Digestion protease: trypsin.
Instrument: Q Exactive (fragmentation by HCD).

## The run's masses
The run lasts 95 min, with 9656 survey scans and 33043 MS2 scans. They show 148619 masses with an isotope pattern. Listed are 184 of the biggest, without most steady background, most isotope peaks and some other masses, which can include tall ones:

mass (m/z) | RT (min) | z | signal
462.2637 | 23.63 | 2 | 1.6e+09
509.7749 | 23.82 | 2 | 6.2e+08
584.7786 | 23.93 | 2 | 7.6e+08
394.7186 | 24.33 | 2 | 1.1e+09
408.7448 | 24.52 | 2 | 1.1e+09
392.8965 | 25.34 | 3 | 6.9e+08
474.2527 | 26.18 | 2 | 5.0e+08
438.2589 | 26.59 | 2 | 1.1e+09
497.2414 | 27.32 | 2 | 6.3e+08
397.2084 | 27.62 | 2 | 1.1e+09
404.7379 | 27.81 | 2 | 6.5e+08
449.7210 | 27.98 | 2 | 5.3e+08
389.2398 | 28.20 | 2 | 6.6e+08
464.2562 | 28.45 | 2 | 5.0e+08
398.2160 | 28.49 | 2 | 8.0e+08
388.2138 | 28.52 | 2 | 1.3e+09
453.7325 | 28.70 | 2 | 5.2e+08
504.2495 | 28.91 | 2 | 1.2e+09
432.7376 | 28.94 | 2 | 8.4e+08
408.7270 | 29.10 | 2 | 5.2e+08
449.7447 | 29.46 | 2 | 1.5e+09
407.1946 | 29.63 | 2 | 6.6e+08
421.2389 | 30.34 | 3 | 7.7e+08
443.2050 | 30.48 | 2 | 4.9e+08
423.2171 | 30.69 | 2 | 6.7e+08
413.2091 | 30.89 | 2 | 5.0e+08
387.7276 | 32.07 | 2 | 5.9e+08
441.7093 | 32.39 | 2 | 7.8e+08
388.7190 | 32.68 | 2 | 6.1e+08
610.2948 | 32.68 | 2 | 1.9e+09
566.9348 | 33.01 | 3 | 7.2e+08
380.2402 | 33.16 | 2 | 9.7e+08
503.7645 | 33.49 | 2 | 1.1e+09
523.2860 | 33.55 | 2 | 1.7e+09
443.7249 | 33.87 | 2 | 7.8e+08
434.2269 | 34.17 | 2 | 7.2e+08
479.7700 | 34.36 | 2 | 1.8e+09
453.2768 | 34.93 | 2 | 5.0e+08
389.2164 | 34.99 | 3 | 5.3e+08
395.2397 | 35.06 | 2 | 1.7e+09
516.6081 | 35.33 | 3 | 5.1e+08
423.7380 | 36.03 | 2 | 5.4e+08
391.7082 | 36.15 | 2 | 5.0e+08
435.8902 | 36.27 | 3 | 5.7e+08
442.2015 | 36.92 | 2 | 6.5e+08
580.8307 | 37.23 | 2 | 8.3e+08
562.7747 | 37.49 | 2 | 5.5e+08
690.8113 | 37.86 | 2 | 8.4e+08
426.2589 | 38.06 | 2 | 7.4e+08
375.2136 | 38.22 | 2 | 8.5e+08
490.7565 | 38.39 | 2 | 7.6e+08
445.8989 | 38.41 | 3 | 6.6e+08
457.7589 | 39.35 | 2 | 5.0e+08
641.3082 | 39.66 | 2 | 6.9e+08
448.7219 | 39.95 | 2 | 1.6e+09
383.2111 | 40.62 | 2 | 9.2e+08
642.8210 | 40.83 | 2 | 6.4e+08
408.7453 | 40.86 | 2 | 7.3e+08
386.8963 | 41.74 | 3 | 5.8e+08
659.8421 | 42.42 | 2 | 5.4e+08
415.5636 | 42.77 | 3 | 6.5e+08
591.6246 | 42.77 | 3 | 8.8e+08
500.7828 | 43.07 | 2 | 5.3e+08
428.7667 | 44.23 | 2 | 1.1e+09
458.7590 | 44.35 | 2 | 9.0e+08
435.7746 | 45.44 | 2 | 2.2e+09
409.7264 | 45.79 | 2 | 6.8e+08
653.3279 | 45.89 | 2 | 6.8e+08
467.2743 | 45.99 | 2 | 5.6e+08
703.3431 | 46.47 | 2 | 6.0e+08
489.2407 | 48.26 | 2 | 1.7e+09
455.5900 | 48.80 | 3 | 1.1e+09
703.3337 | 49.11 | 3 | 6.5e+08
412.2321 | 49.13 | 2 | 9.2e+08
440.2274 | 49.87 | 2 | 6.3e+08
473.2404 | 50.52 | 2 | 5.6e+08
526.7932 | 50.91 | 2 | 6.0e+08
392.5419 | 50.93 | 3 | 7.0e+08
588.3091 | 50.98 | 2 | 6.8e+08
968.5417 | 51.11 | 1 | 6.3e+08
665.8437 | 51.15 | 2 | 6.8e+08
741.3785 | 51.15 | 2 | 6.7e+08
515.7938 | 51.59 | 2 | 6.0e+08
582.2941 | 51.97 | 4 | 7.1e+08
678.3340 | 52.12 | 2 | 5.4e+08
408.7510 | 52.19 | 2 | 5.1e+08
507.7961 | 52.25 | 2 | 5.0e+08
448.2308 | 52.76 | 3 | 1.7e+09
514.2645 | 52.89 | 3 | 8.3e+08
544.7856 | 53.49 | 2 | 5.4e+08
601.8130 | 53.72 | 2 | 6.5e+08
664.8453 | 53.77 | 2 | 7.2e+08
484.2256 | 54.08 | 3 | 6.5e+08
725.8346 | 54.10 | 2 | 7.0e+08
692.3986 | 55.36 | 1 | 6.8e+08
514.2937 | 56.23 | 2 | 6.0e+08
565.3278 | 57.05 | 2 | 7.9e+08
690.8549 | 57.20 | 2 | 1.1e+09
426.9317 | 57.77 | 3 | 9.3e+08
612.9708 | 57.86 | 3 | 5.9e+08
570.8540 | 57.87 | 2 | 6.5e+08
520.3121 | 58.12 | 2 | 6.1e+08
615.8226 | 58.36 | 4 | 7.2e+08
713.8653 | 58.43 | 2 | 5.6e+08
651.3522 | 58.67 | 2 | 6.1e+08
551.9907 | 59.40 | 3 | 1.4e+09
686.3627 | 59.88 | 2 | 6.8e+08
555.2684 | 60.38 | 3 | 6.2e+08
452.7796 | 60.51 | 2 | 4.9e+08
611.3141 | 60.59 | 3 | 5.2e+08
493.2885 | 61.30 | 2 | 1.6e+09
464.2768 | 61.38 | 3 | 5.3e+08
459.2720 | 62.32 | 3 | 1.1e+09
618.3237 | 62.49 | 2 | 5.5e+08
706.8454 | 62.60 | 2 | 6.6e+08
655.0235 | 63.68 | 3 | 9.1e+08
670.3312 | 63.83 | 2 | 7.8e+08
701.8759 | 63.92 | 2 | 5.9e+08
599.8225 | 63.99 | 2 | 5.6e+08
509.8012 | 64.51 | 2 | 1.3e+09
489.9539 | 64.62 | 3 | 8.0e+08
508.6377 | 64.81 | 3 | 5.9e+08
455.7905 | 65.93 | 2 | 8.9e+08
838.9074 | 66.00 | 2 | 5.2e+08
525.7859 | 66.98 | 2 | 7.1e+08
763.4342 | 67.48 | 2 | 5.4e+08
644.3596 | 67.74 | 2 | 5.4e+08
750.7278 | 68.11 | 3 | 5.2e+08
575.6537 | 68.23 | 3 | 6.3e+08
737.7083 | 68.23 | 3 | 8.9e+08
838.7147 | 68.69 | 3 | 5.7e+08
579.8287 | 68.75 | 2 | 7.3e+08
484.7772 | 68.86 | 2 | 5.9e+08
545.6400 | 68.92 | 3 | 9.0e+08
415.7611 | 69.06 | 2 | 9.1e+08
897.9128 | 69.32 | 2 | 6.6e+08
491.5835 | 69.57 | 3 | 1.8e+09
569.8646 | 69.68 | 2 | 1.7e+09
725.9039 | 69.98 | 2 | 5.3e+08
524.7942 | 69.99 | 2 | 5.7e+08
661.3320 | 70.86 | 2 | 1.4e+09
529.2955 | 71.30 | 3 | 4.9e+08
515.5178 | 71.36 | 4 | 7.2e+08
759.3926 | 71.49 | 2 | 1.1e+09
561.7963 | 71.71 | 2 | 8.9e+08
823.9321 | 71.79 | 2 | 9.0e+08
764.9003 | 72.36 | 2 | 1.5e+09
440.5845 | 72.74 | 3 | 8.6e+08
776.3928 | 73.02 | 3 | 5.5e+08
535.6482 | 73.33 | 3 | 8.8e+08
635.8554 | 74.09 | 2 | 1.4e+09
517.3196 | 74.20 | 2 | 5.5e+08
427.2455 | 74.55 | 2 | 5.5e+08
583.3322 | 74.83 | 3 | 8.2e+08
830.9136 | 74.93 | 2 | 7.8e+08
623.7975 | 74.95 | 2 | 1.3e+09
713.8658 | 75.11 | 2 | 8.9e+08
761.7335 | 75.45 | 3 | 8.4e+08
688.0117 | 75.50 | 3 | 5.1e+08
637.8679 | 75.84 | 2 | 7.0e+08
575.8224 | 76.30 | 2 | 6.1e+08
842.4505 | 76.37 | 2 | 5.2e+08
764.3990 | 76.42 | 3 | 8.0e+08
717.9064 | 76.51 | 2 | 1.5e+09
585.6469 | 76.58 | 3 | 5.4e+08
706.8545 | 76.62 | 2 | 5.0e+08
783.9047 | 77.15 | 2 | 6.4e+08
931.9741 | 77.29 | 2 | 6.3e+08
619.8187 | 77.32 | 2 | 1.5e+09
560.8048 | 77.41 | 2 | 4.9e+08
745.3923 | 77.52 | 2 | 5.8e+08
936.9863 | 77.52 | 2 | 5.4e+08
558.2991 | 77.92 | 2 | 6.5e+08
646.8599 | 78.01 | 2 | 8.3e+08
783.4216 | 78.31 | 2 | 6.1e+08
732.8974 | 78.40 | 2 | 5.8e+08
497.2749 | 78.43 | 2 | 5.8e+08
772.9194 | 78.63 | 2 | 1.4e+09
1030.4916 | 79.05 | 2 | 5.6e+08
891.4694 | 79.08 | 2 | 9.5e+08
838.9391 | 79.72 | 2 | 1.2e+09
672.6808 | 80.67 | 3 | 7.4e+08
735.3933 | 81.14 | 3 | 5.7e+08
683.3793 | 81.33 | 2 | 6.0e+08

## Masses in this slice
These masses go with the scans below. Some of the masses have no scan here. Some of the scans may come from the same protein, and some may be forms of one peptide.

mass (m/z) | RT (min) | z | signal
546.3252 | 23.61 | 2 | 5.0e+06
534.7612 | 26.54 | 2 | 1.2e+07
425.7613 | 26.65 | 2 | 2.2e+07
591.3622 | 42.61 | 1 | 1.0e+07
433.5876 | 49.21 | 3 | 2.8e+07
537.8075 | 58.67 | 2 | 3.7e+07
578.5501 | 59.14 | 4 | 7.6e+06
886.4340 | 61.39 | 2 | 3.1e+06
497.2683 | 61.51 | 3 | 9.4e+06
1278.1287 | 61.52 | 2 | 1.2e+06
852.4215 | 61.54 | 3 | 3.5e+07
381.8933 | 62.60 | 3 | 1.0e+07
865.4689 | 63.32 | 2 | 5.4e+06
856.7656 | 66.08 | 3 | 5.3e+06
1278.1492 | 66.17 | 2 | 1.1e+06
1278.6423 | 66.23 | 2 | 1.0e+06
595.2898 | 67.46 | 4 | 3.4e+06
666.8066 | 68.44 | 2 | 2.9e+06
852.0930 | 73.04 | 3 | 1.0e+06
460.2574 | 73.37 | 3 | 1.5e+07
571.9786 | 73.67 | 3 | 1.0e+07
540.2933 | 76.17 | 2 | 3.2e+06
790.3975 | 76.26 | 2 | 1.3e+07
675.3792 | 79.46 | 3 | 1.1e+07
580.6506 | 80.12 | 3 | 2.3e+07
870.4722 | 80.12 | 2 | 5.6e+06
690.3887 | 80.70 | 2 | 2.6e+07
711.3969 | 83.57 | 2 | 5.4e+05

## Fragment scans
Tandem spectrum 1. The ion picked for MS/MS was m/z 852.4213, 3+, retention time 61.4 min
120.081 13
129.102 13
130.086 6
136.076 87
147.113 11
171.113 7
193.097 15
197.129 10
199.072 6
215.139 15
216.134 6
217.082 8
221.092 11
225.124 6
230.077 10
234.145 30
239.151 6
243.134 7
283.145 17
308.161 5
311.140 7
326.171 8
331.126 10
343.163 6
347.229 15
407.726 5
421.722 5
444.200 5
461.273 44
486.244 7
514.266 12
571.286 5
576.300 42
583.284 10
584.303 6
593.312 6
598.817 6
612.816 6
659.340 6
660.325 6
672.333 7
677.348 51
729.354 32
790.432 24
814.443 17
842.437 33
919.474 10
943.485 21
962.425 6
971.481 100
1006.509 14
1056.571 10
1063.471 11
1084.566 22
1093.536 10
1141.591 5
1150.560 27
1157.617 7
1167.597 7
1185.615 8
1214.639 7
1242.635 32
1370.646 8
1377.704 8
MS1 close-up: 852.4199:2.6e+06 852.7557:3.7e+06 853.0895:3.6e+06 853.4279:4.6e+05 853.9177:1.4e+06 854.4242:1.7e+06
Explained peaks:
ion	m/z
y1	147.113
y2	234.145
y3	347.229
y4	461.273
y5	576.300
y6	677.348
y7	790.432
y8	919.474
y9	1006.509
y10	1093.536
y11	1150.560
y13	1370.646
b4	514.266
b5	571.286
b6	672.333
b7	729.354
b8	842.437
b8^2	421.722
b9	971.481
b9^2	486.244
b10	1084.566
b11	1185.615
b11^2	593.312
b12	1242.635
y1-H2O	129.102
y1-NH3	130.086
y2-H2O	216.134
y6-H2O	659.340
y6-NH3	660.325
b2-NH3	239.151
b2-NH3^2	120.081
b11-H2O	1167.597
b11-H2O^2	584.303
b12-H2O^2	612.816
a8	814.443
a9	943.485
a10	1056.571
a11	1157.617
a12	1214.639
int GL	171.113
int GY-CO	193.097
int LT-H2O	197.129
int SE-H2O	199.072
int LT	215.139
int SE	217.082
int GY	221.092
int LE-H2O	225.124
int N(deam)N	230.077
int LE	243.134
int TN(deam)N	331.126
int N(deam)NL	343.163
immonium Y	136.076
Proposed sequence: VREEGTGLELTGYGSSEITN(deam)NLSK
Probability: 75%
Competing matches: VREEGTGLELTGYGSSEITNN(deam)LSK - 20%
Too few site-determining ions to place the modification firmly.

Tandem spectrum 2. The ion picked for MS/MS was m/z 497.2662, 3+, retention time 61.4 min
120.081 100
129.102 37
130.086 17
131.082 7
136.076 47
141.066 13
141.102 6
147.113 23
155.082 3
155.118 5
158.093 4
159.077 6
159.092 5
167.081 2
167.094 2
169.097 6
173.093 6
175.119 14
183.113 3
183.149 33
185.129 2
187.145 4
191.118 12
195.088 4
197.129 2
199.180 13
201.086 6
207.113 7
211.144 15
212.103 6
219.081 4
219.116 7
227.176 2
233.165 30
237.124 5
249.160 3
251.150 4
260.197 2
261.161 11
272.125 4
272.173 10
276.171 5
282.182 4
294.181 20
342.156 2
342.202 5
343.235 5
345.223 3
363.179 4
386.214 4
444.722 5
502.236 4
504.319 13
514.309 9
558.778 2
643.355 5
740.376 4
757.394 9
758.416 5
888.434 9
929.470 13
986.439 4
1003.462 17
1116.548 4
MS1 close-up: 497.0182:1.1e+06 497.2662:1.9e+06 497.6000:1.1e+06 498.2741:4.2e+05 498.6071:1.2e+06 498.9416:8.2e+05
Explained peaks:
ion	m/z
y1	175.119
y2	272.173
y3	386.214
y4	514.309
y5	643.355
y6	757.394
y7	888.434
y7^2	444.722
y8	1003.462
y8^2	502.236
y9	1116.548
y9^2	558.778
b2	261.161
y1-NH3	158.093
y6-NH3	740.376
y8-NH3	986.439
a2	233.165
int LID	342.202
immonium F	120.081
Proposed sequence: IFLIDMNEKNPR
Probability: 99%
Competing matches: n/a

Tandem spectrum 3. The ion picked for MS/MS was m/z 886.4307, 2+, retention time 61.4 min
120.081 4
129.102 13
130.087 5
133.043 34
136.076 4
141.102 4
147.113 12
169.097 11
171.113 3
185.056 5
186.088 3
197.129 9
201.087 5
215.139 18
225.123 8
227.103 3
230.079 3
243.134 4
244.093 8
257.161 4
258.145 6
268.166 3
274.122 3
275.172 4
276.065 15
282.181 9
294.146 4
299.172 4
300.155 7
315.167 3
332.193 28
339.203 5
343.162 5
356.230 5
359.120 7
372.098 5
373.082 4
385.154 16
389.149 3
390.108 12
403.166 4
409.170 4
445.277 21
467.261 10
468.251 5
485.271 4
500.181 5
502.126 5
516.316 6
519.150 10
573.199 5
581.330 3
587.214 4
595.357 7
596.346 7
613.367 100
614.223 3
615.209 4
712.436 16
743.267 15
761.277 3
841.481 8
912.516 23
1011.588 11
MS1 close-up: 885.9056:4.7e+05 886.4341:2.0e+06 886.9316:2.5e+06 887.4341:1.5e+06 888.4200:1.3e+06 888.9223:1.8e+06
Explained peaks:
ion	m/z
y1	147.113
y2	275.172
y3	332.193
y4	445.277
y5	516.316
y6	613.367
y7	712.436
y8	841.481
y9	912.516
y10	1011.588
b2	243.134
b3	403.166
b6	761.277
y1-H2O	129.102
y1-NH3	130.087
y2-H2O	257.161
y2-NH3	258.145
y3-NH3	315.167
y6-NH3	596.346
b2-H2O	225.123
b3-H2O	385.154
b4-H2O	500.181
b5-H2O	614.223
b5-NH3	615.209
b6-H2O	743.267
a2	215.139
int PA-CO	141.102
int PA	169.097
int VA	171.113
int GQ	186.088
int VP	197.129
int AE	201.087
int DN	230.079
int NE	244.093
int VPA	268.166
int LC(cam)	274.122
int C(cam)D	276.065
int PAL	282.181
int LGQ	299.172
int EVA	300.155
int PALG	339.203
int NEV	343.162
int DNE	359.120
int LC(cam)D	389.149
int C(cam)DN	390.108
int PALGQ	467.261
int C(cam)DNE	519.150
immonium C(cam)	133.043
Proposed sequence: ELC(cam)DNEVAEVPALGQK
Probability: 99%
Competing matches: n/a

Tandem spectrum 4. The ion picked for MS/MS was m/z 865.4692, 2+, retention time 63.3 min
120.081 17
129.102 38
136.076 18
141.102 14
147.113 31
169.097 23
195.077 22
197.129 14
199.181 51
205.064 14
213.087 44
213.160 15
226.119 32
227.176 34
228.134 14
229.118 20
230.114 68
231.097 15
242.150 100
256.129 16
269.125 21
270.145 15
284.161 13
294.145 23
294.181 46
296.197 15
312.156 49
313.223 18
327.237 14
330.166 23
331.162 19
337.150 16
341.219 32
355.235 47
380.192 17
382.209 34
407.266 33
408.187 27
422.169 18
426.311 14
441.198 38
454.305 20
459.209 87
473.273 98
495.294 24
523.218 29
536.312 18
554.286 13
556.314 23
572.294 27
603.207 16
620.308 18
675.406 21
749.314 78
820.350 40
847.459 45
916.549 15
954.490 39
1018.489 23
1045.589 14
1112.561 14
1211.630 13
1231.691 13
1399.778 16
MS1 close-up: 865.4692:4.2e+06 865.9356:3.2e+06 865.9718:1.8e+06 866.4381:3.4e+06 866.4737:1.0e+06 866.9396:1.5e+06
Explained peaks:
ion	m/z
y1	147.113
y7	675.406
y10	916.549
y11	1045.589
y13	1231.691
y15	1399.778
b2	230.114
b3	331.162
b12	1112.561
y1-H2O	129.102
b2-NH3	213.087
Proposed sequence: TQTPASVEAAVGGTVTIK
Probability: 90%
Competing matches: n/a

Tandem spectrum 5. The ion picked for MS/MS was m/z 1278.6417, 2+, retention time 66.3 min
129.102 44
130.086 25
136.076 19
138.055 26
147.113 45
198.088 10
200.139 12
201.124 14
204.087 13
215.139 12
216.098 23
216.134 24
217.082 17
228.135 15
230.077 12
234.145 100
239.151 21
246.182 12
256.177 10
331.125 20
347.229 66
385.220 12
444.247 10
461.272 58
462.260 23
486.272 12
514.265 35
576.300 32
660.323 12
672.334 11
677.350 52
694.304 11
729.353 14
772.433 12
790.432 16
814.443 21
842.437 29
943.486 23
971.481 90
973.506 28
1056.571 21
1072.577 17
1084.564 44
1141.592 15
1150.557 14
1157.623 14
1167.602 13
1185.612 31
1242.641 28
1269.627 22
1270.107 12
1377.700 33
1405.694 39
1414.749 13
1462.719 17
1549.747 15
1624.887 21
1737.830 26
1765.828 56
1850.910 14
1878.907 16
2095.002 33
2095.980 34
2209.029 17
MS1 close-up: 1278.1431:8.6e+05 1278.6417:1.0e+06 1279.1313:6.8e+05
Explained peaks:
ion	m/z
y1	147.113
y2	234.145
y3	347.229
y4	461.272
y5	576.300
y6	677.350
y7	790.432
y11	1150.557
b2	256.177
b3	385.220
b4	514.265
b6	672.334
b7	729.353
b8	842.437
b9	971.481
b10	1084.564
b11	1185.612
b12	1242.641
b13	1405.694
b14	1462.719
b15	1549.747
b17	1765.828
b18	1878.907
b20	2095.002
b21	2209.029
y1-H2O	129.102
y1-NH3	130.086
y2-H2O	216.134
y4-NH3	444.247
y6-NH3	660.323
b2-NH3	239.151
b11-H2O	1167.602
a8	814.443
a9	943.486
a10	1056.571
a11	1157.623
a13	1377.700
a17	1737.830
a18	1850.910
precursor-NH3^2	1269.627
int GTG-H2O	198.088
int NL-CO	200.139
int LS	201.124
int LT	215.139
int GTG	216.098
int SE	217.082
int NL	228.135
int N(deam)N	230.077
int TN(deam)N	331.125
immonium Y	136.076
Proposed sequence: VREEGTGLELTGYGSSEITN(deam)NLSK picked at isotope +1
Probability: 50%
Competing matches: VREEGTGLELTGYGSSEITNN(deam)LSK picked at isotope +1 - 40%

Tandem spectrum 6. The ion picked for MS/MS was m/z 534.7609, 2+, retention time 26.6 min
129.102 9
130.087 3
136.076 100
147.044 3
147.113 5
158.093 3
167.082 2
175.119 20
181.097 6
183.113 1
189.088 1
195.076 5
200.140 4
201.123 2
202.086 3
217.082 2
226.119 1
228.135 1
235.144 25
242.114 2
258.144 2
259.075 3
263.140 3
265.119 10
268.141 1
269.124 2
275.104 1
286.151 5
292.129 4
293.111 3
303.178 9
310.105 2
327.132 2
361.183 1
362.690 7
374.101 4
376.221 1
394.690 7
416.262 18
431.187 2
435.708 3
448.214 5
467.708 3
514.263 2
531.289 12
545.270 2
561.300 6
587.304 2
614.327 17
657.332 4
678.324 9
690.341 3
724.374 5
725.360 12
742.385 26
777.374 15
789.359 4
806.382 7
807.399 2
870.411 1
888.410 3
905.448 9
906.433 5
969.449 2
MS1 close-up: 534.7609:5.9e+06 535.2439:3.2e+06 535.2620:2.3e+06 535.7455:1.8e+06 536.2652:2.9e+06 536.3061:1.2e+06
Explained peaks:
ion	m/z
y1	175.119
y2	303.178
y3	416.262
y4	531.289
y5	678.324
y6	806.382
y7	969.449
b2	263.140
y1-NH3	158.093
y2-NH3	286.151
y4-NH3	514.263
y5-CH4SO	614.327
y6-CH4SO	742.385
y6-NH3	789.359
y6-H2O^2	394.690
y7-CH4SO	905.448
a2	235.144
int YQ	292.129
immonium Y	136.076
Proposed sequence: VYQM(ox)DIQR
Probability: 99%
Competing matches: n/a
Likely interfering peptide: YESEISGER [z=2] - b2 293.111, y3 361.183, y4 448.214, y5 561.300, y6 690.341, y7 777.374

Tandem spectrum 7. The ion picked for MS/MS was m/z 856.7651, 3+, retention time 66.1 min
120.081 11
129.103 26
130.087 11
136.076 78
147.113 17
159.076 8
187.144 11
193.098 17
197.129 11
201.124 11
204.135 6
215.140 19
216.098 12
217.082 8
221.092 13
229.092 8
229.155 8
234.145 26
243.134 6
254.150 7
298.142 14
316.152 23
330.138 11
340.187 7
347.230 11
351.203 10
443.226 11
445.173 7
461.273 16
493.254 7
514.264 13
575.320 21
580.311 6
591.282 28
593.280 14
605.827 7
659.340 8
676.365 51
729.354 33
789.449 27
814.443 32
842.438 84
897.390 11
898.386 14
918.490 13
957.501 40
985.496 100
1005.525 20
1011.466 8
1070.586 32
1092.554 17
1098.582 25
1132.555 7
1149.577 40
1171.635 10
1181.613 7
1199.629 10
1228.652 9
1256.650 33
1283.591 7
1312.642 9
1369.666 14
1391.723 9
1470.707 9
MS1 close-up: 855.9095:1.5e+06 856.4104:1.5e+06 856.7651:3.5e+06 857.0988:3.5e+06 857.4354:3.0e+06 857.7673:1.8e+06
Explained peaks:
ion	m/z
y1	147.113
y2	234.145
y3	347.230
y4	461.273
y5	575.320
y6	676.365
y7	789.449
y8	918.490
y9	1005.525
y10	1092.554
y11	1149.577
y12	1312.642
y13	1369.666
y14	1470.707
b4	514.264
b7	729.354
b8	842.438
b9	985.496
b9^2	493.254
b10	1098.582
b11	1199.629
b12	1256.650
y1-H2O	129.103
y1-NH3	130.087
y6-NH3	659.340
y11-NH3	1132.555
b2-NH3^2	120.081
b11-H2O	1181.613
a8	814.443
a9	957.501
a10	1070.586
a11	1171.635
a12	1228.652
int GT	159.076
int LT-CO	187.144
int GY-CO	193.098
int LT-H2O	197.129
int LS	201.124
int LT	215.140
int TN	216.098
int SE	217.082
int GY	221.092
int NN	229.092
int EI	243.134
int ITNN	443.226
immonium Y	136.076
Proposed sequence: VREEGTGLE(me)LTGYGSSEITNNLSK
Probability: 90%
Competing matches: n/a

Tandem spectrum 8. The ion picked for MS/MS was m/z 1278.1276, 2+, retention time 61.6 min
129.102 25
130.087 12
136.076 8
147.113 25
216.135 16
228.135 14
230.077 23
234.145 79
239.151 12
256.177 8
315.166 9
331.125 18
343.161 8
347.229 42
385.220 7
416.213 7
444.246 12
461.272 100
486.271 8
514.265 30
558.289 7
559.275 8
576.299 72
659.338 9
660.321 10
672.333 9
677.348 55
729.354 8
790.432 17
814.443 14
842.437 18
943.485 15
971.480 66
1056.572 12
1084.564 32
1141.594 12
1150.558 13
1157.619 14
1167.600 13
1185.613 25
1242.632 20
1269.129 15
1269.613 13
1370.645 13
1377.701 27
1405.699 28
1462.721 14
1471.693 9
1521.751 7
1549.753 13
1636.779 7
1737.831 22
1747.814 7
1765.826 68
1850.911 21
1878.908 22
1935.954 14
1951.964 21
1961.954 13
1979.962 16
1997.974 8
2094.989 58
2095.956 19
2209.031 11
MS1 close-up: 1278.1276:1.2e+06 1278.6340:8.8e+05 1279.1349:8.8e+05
Relative to scan 7, this peptide measures about 13.03 Da lighter. Shared peaks include scan 7's b4, b7, b8, y1, y2, y3 and y4.
Explained peaks:
ion	m/z
y1	147.113
y2	234.145
y3	347.229
y4	461.272
y5	576.299
y6	677.348
y7	790.432
y11	1150.558
y13	1370.645
y14	1471.693
b2	256.177
b3	385.220
b4	514.265
b6	672.333
b7	729.354
b8	842.437
b9	971.480
b10	1084.564
b11	1185.613
b12	1242.632
b13	1405.699
b14	1462.721
b15	1549.753
b16	1636.779
b17	1765.826
b18	1878.908
b19	1979.962
b20	2094.989
b21	2209.031
y1-H2O	129.102
y1-NH3	130.087
y2-H2O	216.135
y4-NH3	444.246
y5-H2O	558.289
y5-NH3	559.275
y6-H2O	659.338
y6-NH3	660.321
b2-NH3	239.151
b11-H2O	1167.600
b17-H2O	1747.814
b19-H2O	1961.954
a4	486.271
a8	814.443
a9	943.485
a10	1056.572
a11	1157.619
a13	1377.701
a15	1521.751
a17	1737.831
a18	1850.911
a19	1951.964
precursor-H2O^2	1269.129
precursor-NH3^2	1269.613
int NL	228.135
int N(deam)N	230.077
int NLS	315.166
int TN(deam)N	331.125
int N(deam)NL	343.161
immonium Y	136.076
Proposed sequence: VREEGTGLELTGYGSSEITN(deam)NLSK
Probability: 85%
Competing matches: VREEGTGLELTGYGSSEITNN(deam)LSK - 10%
Too few site-determining ions to place the modification firmly.

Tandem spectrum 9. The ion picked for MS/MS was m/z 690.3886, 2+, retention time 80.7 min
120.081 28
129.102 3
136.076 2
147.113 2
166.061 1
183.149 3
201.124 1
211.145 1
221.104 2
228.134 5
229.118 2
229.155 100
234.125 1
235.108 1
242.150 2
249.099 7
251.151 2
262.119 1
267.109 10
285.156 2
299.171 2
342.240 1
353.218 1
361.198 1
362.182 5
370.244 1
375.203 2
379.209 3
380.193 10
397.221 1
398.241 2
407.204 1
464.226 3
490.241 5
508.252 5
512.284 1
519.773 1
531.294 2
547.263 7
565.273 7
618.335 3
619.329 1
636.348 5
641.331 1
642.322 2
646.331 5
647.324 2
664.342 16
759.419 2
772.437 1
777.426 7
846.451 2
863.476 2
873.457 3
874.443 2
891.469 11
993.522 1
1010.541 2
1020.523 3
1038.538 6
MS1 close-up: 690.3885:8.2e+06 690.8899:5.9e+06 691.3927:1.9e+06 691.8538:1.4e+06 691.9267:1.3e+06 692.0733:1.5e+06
Explained peaks:
ion	m/z
y2	229.155
y3	342.240
b2	267.109
b3	380.193
b4	508.252
b5	565.273
b6	664.342
b7	777.426
b8	891.469
b9	1038.538
b9^2	519.773
y2-H2O	211.145
b2-H2O	249.099
b3-H2O	362.182
b4-H2O	490.241
b5-H2O	547.263
b6-H2O	646.331
b7-H2O	759.419
b8-H2O	873.457
b8-NH3	874.443
b9-H2O	1020.523
a6	636.348
a8	863.476
a9	1010.541
int LN	228.134
int NF-CO	234.125
int LQ	242.150
int HL	251.151
int NF	262.119
int QGV	285.156
int LQG	299.171
int LNF	375.203
int HLQ	379.209
int LQGV	398.241
immonium F	120.081
Proposed sequence: EHLQGVLNFLPL
Probability: 99%
Competing matches: n/a

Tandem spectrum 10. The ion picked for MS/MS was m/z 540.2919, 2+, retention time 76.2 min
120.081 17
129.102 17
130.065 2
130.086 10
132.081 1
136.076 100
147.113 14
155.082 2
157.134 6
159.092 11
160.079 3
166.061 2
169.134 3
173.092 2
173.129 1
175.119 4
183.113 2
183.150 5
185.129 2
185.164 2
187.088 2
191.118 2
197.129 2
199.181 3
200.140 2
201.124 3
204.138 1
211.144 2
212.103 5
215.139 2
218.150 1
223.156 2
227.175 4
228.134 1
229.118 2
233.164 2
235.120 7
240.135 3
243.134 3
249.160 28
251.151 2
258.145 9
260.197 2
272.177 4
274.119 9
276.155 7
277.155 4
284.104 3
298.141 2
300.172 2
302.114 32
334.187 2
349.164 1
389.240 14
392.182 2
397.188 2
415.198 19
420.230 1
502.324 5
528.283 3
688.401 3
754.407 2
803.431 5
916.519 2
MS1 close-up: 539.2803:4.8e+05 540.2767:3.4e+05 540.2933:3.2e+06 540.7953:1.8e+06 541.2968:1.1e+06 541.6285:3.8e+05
Explained peaks:
ion	m/z
y1	147.113
y2	276.155
y3	389.240
y4	502.324
y5	688.401
y6	803.431
y7	916.519
b2	277.155
b3	392.182
y1-H2O	129.102
y1-NH3	130.086
y2-H2O	258.145
a2	249.160
int IL-CO	199.181
int LD-CO	201.124
int LE-CO	215.139
int IL	227.175
int LD	229.118
int LE	243.134
int WI-CO	272.177
int DW-CO	274.119
int WI	300.172
int DW	302.114
int LDW	415.198
int LDWI	528.283
immonium Y	136.076
immonium W	159.092
Proposed sequence: YLDWILEK
Probability: 99%
Competing matches: n/a

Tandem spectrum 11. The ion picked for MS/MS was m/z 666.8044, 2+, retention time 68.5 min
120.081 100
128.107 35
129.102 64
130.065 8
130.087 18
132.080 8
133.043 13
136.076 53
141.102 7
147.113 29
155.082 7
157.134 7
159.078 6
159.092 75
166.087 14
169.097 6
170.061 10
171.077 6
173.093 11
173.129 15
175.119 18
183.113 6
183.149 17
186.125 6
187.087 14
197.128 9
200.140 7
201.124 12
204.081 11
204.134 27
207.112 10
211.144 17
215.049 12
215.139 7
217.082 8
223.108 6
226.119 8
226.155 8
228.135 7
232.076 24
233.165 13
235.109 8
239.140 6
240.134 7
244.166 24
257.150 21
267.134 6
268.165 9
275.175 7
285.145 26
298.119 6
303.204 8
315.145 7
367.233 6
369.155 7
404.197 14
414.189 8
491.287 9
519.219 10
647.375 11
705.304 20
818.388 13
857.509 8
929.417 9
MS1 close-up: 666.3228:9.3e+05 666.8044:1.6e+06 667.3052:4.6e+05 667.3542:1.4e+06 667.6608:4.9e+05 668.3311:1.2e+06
Explained peaks:
ion	m/z
y1	147.113
y2	244.166
y3	404.197
y4	519.219
y5	705.304
y6	818.388
b7	929.417
y1-H2O	129.102
y1-NH3	130.087
y2-H2O	226.155
b3-H2O	369.155
a2	173.093
immonium C(cam)	133.043
immonium W	159.092
Proposed sequence: EAWQIWDC(cam)PK
Probability: 95%
Competing matches: n/a

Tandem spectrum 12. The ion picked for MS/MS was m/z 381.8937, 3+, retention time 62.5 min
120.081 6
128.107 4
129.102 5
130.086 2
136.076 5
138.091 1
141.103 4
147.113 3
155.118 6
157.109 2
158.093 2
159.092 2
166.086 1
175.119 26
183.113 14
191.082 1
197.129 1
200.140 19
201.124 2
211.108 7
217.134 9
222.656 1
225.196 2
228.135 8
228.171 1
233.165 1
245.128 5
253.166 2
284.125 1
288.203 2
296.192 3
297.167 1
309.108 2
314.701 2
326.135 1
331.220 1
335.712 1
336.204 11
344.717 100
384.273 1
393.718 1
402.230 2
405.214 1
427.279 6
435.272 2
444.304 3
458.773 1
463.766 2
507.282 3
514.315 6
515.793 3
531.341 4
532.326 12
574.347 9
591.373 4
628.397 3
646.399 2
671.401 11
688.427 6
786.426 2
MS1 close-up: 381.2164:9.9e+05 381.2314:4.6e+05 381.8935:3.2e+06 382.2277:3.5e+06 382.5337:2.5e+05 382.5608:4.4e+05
Explained peaks:
ion	m/z
y1	175.119
y2	331.220
y3	444.304
y3^2	222.656
y4	591.373
y4^2	296.192
y5	688.427
y5^2	344.717
y6^2	402.230
y7^2	458.773
y8^2	515.793
b2	228.135
y1-H2O	157.109
y1-NH3	158.093
y3-NH3	427.279
y4-NH3	574.347
y5-NH3	671.401
y5-NH3^2	336.204
y6-NH3	786.426
y6-NH3^2	393.718
y8-NH3^2	507.282
b2-NH3	211.108
a2	200.140
int PF-CO	217.134
int PF	245.128
int PFLR	514.315
immonium F	120.081
Proposed sequence: INIDPFLRR
Probability: 99%
Competing matches: n/a

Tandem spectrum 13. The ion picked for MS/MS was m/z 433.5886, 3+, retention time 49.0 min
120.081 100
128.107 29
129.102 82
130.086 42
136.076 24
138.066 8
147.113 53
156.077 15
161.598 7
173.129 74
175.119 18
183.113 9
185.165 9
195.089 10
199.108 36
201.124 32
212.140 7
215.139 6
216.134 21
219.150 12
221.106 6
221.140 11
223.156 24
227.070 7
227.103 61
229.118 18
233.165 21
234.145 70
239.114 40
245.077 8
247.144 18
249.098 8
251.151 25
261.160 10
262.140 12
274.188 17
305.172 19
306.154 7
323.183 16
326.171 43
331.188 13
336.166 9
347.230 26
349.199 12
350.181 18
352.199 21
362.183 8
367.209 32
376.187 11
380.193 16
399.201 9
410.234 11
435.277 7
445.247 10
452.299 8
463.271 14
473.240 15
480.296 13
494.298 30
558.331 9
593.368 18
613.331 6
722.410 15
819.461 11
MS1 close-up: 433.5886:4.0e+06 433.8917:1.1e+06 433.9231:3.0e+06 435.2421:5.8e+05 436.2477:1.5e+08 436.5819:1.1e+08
Explained peaks:
ion	m/z
y1	147.113
y2	234.145
y3	347.230
y4	494.298
y5	593.368
y6	722.410
y7	819.461
y7^2	410.234
b3	367.209
b4	480.296
y1-H2O	129.102
y1-NH3	130.086
y2-H2O	216.134
b2-H2O	212.140
b3-H2O	349.199
b3-NH3	350.181
b4-NH3	463.271
a4	452.299
int PEV	326.171
int THI	352.199
int EVF	376.187
int PEVF	473.240
immonium F	120.081
Proposed sequence: KTHIPEVFLSK
Probability: 99%
Competing matches: n/a

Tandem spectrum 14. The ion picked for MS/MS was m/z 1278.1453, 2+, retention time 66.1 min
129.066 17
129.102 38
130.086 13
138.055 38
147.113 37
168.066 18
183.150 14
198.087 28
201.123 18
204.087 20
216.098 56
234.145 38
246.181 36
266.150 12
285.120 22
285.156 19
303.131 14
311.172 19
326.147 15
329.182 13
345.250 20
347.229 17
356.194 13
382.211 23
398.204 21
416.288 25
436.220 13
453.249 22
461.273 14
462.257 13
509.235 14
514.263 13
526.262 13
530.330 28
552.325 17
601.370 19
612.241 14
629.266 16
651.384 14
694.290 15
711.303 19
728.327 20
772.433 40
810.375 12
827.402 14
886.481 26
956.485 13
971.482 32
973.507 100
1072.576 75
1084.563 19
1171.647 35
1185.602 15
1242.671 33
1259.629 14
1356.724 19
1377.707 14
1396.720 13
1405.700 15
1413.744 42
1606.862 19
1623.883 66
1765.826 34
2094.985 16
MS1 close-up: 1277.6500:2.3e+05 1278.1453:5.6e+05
Explained peaks:
ion	m/z
y1	147.113
y2	234.145
y3	347.229
y4	461.273
b4	514.263
b9	971.482
b10	1084.563
b11	1185.602
b13	1405.700
b17	1765.826
y1-H2O	129.102
y1-NH3	130.086
b16-NH3^2	810.375
a13	1377.707
Proposed sequence: VREEGTGLELTGYGSSEITNNLSK picked at isotope +1
Probability: 70%
Competing matches: VREEGTGLELTGYGSSEITN(deam)NLSK - 15%
Deamidation and a 13C precursor both add about 1 Da.

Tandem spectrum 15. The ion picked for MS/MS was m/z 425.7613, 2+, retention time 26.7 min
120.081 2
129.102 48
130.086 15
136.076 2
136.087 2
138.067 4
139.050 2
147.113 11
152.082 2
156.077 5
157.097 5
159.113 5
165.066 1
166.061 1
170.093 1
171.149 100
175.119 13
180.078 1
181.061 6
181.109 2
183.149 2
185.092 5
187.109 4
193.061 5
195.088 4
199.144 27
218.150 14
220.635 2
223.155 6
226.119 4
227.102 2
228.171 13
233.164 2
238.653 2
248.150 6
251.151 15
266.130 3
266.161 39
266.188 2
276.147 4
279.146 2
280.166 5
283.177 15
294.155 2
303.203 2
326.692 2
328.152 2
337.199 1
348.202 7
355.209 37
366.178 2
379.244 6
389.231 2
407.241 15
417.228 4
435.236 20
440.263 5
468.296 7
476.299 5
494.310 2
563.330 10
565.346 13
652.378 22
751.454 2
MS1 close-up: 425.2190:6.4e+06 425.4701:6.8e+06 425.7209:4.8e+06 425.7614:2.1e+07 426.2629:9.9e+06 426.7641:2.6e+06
Explained peaks:
ion	m/z
y2	218.150
y3	355.209
y4	468.296
y5	565.346
y5^2	283.177
y6	652.378
y6^2	326.692
y7	751.454
b2	199.144
y3-H2O	337.199
a2	171.149
int SP-CO	157.097
int VS-CO	159.113
int SP	185.092
int VS	187.109
int LH-CO	223.155
int LH	251.151
int HK	266.161
int PLH	348.202
int LHK	379.244
int SPLH	435.236
int PLHK	476.299
Proposed sequence: VVSPLHKA
Probability: 99%
Competing matches: n/a

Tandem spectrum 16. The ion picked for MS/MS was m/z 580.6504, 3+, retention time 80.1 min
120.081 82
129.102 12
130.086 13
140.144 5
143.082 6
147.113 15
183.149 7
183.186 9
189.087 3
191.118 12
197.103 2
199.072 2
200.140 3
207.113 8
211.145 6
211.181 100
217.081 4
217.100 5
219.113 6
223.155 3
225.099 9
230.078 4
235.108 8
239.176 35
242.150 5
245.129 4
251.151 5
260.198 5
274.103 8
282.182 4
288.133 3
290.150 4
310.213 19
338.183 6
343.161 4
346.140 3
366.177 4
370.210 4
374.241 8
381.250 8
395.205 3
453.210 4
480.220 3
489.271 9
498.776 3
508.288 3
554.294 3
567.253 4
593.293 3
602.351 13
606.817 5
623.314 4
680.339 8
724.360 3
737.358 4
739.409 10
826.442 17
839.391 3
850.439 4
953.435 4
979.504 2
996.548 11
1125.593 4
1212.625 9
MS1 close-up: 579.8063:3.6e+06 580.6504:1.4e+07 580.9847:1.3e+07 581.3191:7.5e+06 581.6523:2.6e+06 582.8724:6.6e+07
Explained peaks:
ion	m/z
y1	147.113
y2	260.198
y3	374.241
y4	489.271
y5	602.351
y6	739.409
y6^2	370.210
y7	826.442
y9	996.548
y9^2	498.776
y10	1125.593
y11	1212.625
y11^2	606.817
b2	239.176
b3	310.213
b4	381.250
y1-H2O	129.102
y1-NH3	130.086
y10-H2O^2	554.294
a2	211.181
int AA	143.082
int SE-CO	189.087
int AF-CO	191.118
int SH-CO	197.103
int SE-H2O	199.072
int FS-CO	207.113
int SE	217.081
int AF	219.113
int HL-CO	223.155
int SH	225.099
int DN	230.078
int FS	235.108
int HL	251.151
int SEG	274.103
int AAF	290.150
int LSH	338.183
int LDN	343.161
int HLD	366.177
int GLSH	395.205
int SHLD	453.210
int HLDN	480.220
immonium F	120.081
Proposed sequence: (+26)-VLAAFSEGLSHLDNLK
Probability: 90%
Competing matches: n/a

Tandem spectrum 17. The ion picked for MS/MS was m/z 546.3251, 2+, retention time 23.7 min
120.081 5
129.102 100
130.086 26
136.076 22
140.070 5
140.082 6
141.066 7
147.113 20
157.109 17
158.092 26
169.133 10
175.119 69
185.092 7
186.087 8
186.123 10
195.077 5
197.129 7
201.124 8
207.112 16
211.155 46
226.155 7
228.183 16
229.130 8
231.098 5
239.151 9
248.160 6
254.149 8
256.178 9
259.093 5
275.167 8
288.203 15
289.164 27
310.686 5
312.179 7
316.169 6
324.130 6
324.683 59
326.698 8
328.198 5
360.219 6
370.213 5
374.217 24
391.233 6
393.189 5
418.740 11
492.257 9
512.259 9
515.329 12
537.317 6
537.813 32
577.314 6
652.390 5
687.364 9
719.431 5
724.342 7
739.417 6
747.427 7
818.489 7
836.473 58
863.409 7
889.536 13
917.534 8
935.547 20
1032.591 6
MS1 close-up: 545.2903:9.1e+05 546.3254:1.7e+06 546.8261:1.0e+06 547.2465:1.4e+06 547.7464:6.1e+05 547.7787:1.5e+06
Explained peaks:
ion	m/z
y1	175.119
y5	515.329
y6	652.390
y6^2	326.698
y7	739.417
y7^2	370.213
y8	836.473
y8^2	418.740
y9	935.547
b2	256.178
b5^2	289.164
b6^2	324.683
b7	747.427
b7^2	374.217
b9	917.534
y1-H2O	157.109
y1-NH3	158.092
y2-NH3	229.130
y3-NH3	328.198
b2-NH3	239.151
b6-NH3^2	316.169
a2	228.183
a7	719.431
a9	889.536
precursor-H2O^2	537.317
precursor-NH3^2	537.813
int VP-CO	169.133
int PS	185.092
int VP	197.129
int PSHA	393.189
int PSHAV	492.257
Proposed sequence: RVPSHAVVAR
Probability: 99%
Competing matches: n/a

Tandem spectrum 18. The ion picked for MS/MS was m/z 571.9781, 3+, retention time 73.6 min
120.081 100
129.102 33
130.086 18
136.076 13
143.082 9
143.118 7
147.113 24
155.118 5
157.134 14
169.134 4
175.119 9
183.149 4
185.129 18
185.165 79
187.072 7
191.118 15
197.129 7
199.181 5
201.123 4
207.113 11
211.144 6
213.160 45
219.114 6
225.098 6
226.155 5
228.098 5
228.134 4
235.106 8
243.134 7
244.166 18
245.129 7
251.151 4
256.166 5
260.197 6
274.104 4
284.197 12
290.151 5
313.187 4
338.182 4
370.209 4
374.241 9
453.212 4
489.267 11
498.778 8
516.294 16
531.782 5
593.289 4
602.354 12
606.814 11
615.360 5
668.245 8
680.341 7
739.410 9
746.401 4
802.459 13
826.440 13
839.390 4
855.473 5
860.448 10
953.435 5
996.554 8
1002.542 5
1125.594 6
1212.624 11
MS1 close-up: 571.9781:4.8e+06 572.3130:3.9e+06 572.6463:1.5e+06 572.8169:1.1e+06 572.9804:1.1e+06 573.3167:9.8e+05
Relative to scan 16, the neutral mass is about 26.02 Da lighter. Shared peaks include that scan's y6, y6^2, y7, y9, y9^2, y10, y11 and y11^2. Moved by the same mass: that scan's b2 to 213.160, b3 to 284.197.
Explained peaks:
ion	m/z
y1	147.113
y2	260.197
y3	374.241
y4	489.267
y5	602.354
y6	739.410
y6^2	370.209
y7	826.440
y9	996.554
y9^2	498.778
y10	1125.594
y11	1212.624
y11^2	606.814
b2	213.160
b3	284.197
y1-H2O	129.102
y1-NH3	130.086
a2	185.165
int AA	143.082
int LA-CO	157.134
int LA	185.129
int EG	187.072
int AF-CO	191.118
int LS	201.123
int FS-CO	207.113
int AF	219.114
int SH	225.098
int NL	228.134
int FS	235.106
int HL	251.151
int LAA	256.166
int SEG	274.104
int AAF	290.151
int LSH	338.182
int SHLD	453.212
immonium F	120.081
Proposed sequence: VLAAFSEGLSHLDNLK
Probability: 99%
Competing matches: n/a

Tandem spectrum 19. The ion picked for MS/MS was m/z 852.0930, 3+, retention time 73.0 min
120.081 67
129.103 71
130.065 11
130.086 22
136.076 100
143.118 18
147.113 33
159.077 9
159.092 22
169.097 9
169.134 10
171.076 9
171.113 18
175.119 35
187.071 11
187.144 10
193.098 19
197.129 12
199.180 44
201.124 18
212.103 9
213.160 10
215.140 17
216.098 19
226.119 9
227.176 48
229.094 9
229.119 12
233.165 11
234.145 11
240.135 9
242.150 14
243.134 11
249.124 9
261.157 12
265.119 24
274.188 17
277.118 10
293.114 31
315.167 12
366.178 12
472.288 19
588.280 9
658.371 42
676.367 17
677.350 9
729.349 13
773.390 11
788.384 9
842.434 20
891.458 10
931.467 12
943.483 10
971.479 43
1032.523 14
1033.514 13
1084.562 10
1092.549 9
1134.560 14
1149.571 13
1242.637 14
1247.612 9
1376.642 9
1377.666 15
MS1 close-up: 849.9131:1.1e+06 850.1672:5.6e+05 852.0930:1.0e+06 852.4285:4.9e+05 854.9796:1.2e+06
Compared with scan 8, this peptide measures about 0.98 Da lighter. Shared peaks include that scan's b7, b8, b9, b10, b12, y1 and y2. Shifted by that mass: that scan's y6 to 676.367, y11 to 1149.571.
Explained peaks:
ion	m/z
y1	147.113
y2	234.145
y6	676.367
y10	1092.549
y11	1149.571
b7	729.349
b8	842.434
b9	971.479
b10	1084.562
b12	1242.637
y1-H2O	129.103
y1-NH3	130.086
b2-NH3^2	120.081
b4-NH3^2	249.124
a9	943.483
int GTG	216.098
int NLS	315.167
immonium Y	136.076
Proposed sequence: VREEGTGLELTGYGSSEITNNLSK
Probability: 90%
Competing matches: n/a

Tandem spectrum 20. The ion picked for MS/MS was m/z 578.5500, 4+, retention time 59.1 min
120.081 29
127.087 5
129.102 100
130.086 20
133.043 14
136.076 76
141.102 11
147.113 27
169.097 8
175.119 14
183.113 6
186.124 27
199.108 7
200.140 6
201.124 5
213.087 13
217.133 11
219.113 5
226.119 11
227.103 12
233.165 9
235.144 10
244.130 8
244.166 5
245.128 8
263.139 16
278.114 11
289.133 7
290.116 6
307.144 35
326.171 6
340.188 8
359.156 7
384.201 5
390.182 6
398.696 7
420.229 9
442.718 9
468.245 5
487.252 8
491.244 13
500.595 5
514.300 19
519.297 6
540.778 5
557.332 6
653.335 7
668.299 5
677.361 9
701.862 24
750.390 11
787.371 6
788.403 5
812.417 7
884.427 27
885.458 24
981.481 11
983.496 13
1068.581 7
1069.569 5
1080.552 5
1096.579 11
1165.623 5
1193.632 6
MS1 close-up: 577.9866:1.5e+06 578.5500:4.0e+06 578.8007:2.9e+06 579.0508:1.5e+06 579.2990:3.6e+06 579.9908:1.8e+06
Explained peaks:
ion	m/z
y1	147.113
y2	307.144
y3	420.229
y4	519.297
y11^2	653.335
y12^2	701.862
y12^3	468.245
y13^2	750.390
y13^3	500.595
b2	244.130
b3	359.156
b4	487.252
b7	812.417
y1-H2O	129.102
y1-NH3	130.086
y2-H2O	289.133
y2-NH3	290.116
b2-H2O	226.119
b2-NH3	227.103
int PDL	326.171
immonium F	120.081
immonium C(cam)	133.043
Proposed sequence: KDDKPDLPPFARPEADVLC(cam)K
Probability: 99%
Competing matches: n/a

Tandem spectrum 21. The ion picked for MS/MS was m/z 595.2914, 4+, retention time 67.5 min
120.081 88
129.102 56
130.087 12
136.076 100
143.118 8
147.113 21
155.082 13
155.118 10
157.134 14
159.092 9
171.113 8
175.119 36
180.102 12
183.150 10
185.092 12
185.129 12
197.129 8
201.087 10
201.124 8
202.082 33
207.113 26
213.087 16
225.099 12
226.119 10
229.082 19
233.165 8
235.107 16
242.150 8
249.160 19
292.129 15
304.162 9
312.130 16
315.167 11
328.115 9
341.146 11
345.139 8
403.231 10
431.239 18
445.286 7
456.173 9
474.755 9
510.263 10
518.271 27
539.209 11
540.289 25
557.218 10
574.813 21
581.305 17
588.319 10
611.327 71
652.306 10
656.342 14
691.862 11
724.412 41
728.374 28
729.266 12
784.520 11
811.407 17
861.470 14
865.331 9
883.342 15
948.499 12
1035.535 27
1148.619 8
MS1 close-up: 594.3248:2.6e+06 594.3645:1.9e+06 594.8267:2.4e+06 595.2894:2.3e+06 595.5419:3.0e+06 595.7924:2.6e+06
Explained peaks:
ion	m/z
y1	175.119
y2	304.162
y3	403.231
y4	540.289
y5	611.327
y6	724.412
y7	861.470
y7^2	431.239
y8	948.499
y8^2	474.755
y9	1035.535
y9^2	518.271
y10	1148.619
y10^2	574.813
y11^2	656.342
y12^2	691.862
b2	213.087
b3	328.115
b4	456.173
b5	557.218
b7	729.266
b9	883.342
b5-H2O	539.209
b9-H2O	865.331
a2	185.092
int GL-CO	143.118
int GP	155.082
int LA-CO	157.134
int GL	171.113
int LA	185.129
int LS	201.124
int AY-CO	207.113
int SH	225.099
int AY	235.107
int GLA	242.150
int SSH	312.130
int PDQ	341.146
int DQT	345.139
immonium Y	136.076
Proposed sequence: DPDQTDGPGLAYLSSHIAHVER
Probability: 99%
Competing matches: n/a

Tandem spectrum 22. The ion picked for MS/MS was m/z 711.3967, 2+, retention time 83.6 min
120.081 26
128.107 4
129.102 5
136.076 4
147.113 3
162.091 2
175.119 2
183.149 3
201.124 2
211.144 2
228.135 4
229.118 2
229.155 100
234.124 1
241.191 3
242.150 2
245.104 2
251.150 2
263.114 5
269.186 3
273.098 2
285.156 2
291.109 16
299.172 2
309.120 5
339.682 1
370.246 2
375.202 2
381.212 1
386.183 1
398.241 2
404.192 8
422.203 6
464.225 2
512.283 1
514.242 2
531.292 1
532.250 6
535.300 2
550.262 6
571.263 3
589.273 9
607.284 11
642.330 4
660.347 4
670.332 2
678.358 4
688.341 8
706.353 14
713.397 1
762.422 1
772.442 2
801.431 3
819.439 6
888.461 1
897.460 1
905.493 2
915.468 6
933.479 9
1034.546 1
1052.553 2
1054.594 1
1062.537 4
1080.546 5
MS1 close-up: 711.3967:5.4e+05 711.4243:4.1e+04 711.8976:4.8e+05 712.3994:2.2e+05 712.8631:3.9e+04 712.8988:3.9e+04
Compared with scan 9, this peptide measures about 42.02 Da heavier. Recurring here: that scan's y2. Shifted by that mass: that scan's b2 to 309.120, b3 to 422.203, b4 to 550.262, b5 to 607.284, b6 to 706.353.
Explained peaks:
ion	m/z
y2	229.155
b2	309.120
b3	422.203
b4	550.262
b5	607.284
b6	706.353
b7	819.439
b8	933.479
b9	1080.546
y2-H2O	211.144
b2-H2O	291.109
b3-H2O	404.192
b4-H2O	532.250
b5-H2O	589.273
b6-H2O	688.341
b7-H2O	801.431
b8-H2O	915.468
b9-H2O	1062.537
a6	678.358
a9	1052.553
int LN	228.135
int LQ	242.150
int HL	251.150
int QGV	285.156
int LQG	299.172
int LNF	375.202
int LQGV	398.241
immonium F	120.081
Proposed sequence: (ac)-EHLQGVLNFLPL
Probability: 90%
Competing matches: n/a

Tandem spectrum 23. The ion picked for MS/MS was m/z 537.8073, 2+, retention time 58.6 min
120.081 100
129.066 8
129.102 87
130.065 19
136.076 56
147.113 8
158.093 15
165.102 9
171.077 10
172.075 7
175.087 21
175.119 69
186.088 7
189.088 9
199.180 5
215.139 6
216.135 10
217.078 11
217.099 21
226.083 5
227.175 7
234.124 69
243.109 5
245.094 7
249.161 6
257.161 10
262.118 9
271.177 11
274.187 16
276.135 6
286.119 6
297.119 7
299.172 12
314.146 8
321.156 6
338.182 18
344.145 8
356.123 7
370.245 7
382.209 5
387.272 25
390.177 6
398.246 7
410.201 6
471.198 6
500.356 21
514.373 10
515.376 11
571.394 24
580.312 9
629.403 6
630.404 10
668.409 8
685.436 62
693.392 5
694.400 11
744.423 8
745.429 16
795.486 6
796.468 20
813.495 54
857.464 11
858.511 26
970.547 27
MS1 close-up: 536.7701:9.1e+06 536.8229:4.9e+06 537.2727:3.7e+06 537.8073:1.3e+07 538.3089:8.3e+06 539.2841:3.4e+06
Explained peaks:
ion	m/z
y1	175.119
y2	274.187
y3	387.272
y4	500.356
y5	571.394
y6	685.436
y7	813.495
b2	262.118
b3	390.177
y1-NH3	158.093
y2-NH3	257.161
y3-NH3	370.245
y6-NH3	668.409
y7-NH3	796.468
b2-NH3	245.094
a2	234.124
int NA	186.088
int LL-CO	199.180
int LL	227.175
int QN	243.109
int FQ	276.135
int NAL	299.172
int QNA	314.146
immonium F	120.081
Proposed sequence: NFQNALLVR
Probability: 99%
Competing matches: n/a

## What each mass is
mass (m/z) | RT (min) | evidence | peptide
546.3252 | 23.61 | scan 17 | RVPSHAVVAR
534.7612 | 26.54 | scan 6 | VYQM(ox)DIQR
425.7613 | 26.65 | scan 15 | VVSPLHKA
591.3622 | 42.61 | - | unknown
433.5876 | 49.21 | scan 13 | KTHIPEVFLSK
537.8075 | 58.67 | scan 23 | NFQNALLVR
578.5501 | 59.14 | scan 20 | KDDKPDLPPFARPEADVLC(cam)K
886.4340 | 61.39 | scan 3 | ELC(cam)DNEVAEVPALGQK
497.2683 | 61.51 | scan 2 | IFLIDMNEKNPR
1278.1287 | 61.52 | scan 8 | VREEGTGLELTGYGSSEITN(deam)NLSK (site uncertain)
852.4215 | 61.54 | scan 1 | VREEGTGLELTGYGSSEITN(deam)NLSK (site uncertain)
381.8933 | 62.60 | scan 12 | INIDPFLRR
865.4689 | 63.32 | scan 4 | TQTPASVEAAVGGTVTIK
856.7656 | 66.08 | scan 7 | VREEGTGLE(me)LTGYGSSEITNNLSK
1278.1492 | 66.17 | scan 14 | VREEGTGLELTGYGSSEITNNLSK picked at isotope +1 (uncertain)
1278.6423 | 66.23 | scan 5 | VREEGTGLELTGYGSSEITN(deam)NLSK picked at isotope +1 (uncertain)
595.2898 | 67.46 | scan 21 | DPDQTDGPGLAYLSSHIAHVER
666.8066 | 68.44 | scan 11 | EAWQIWDC(cam)PK
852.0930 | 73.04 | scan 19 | VREEGTGLELTGYGSSEITNNLSK
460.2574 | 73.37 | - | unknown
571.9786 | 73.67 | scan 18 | VLAAFSEGLSHLDNLK
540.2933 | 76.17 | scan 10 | YLDWILEK
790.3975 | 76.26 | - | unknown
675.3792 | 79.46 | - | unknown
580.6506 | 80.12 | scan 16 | (+26)-VLAAFSEGLSHLDNLK
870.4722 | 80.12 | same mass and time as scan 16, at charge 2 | (+26)-VLAAFSEGLSHLDNLK
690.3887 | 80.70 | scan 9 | EHLQGVLNFLPL
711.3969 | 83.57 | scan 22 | (ac)-EHLQGVLNFLPL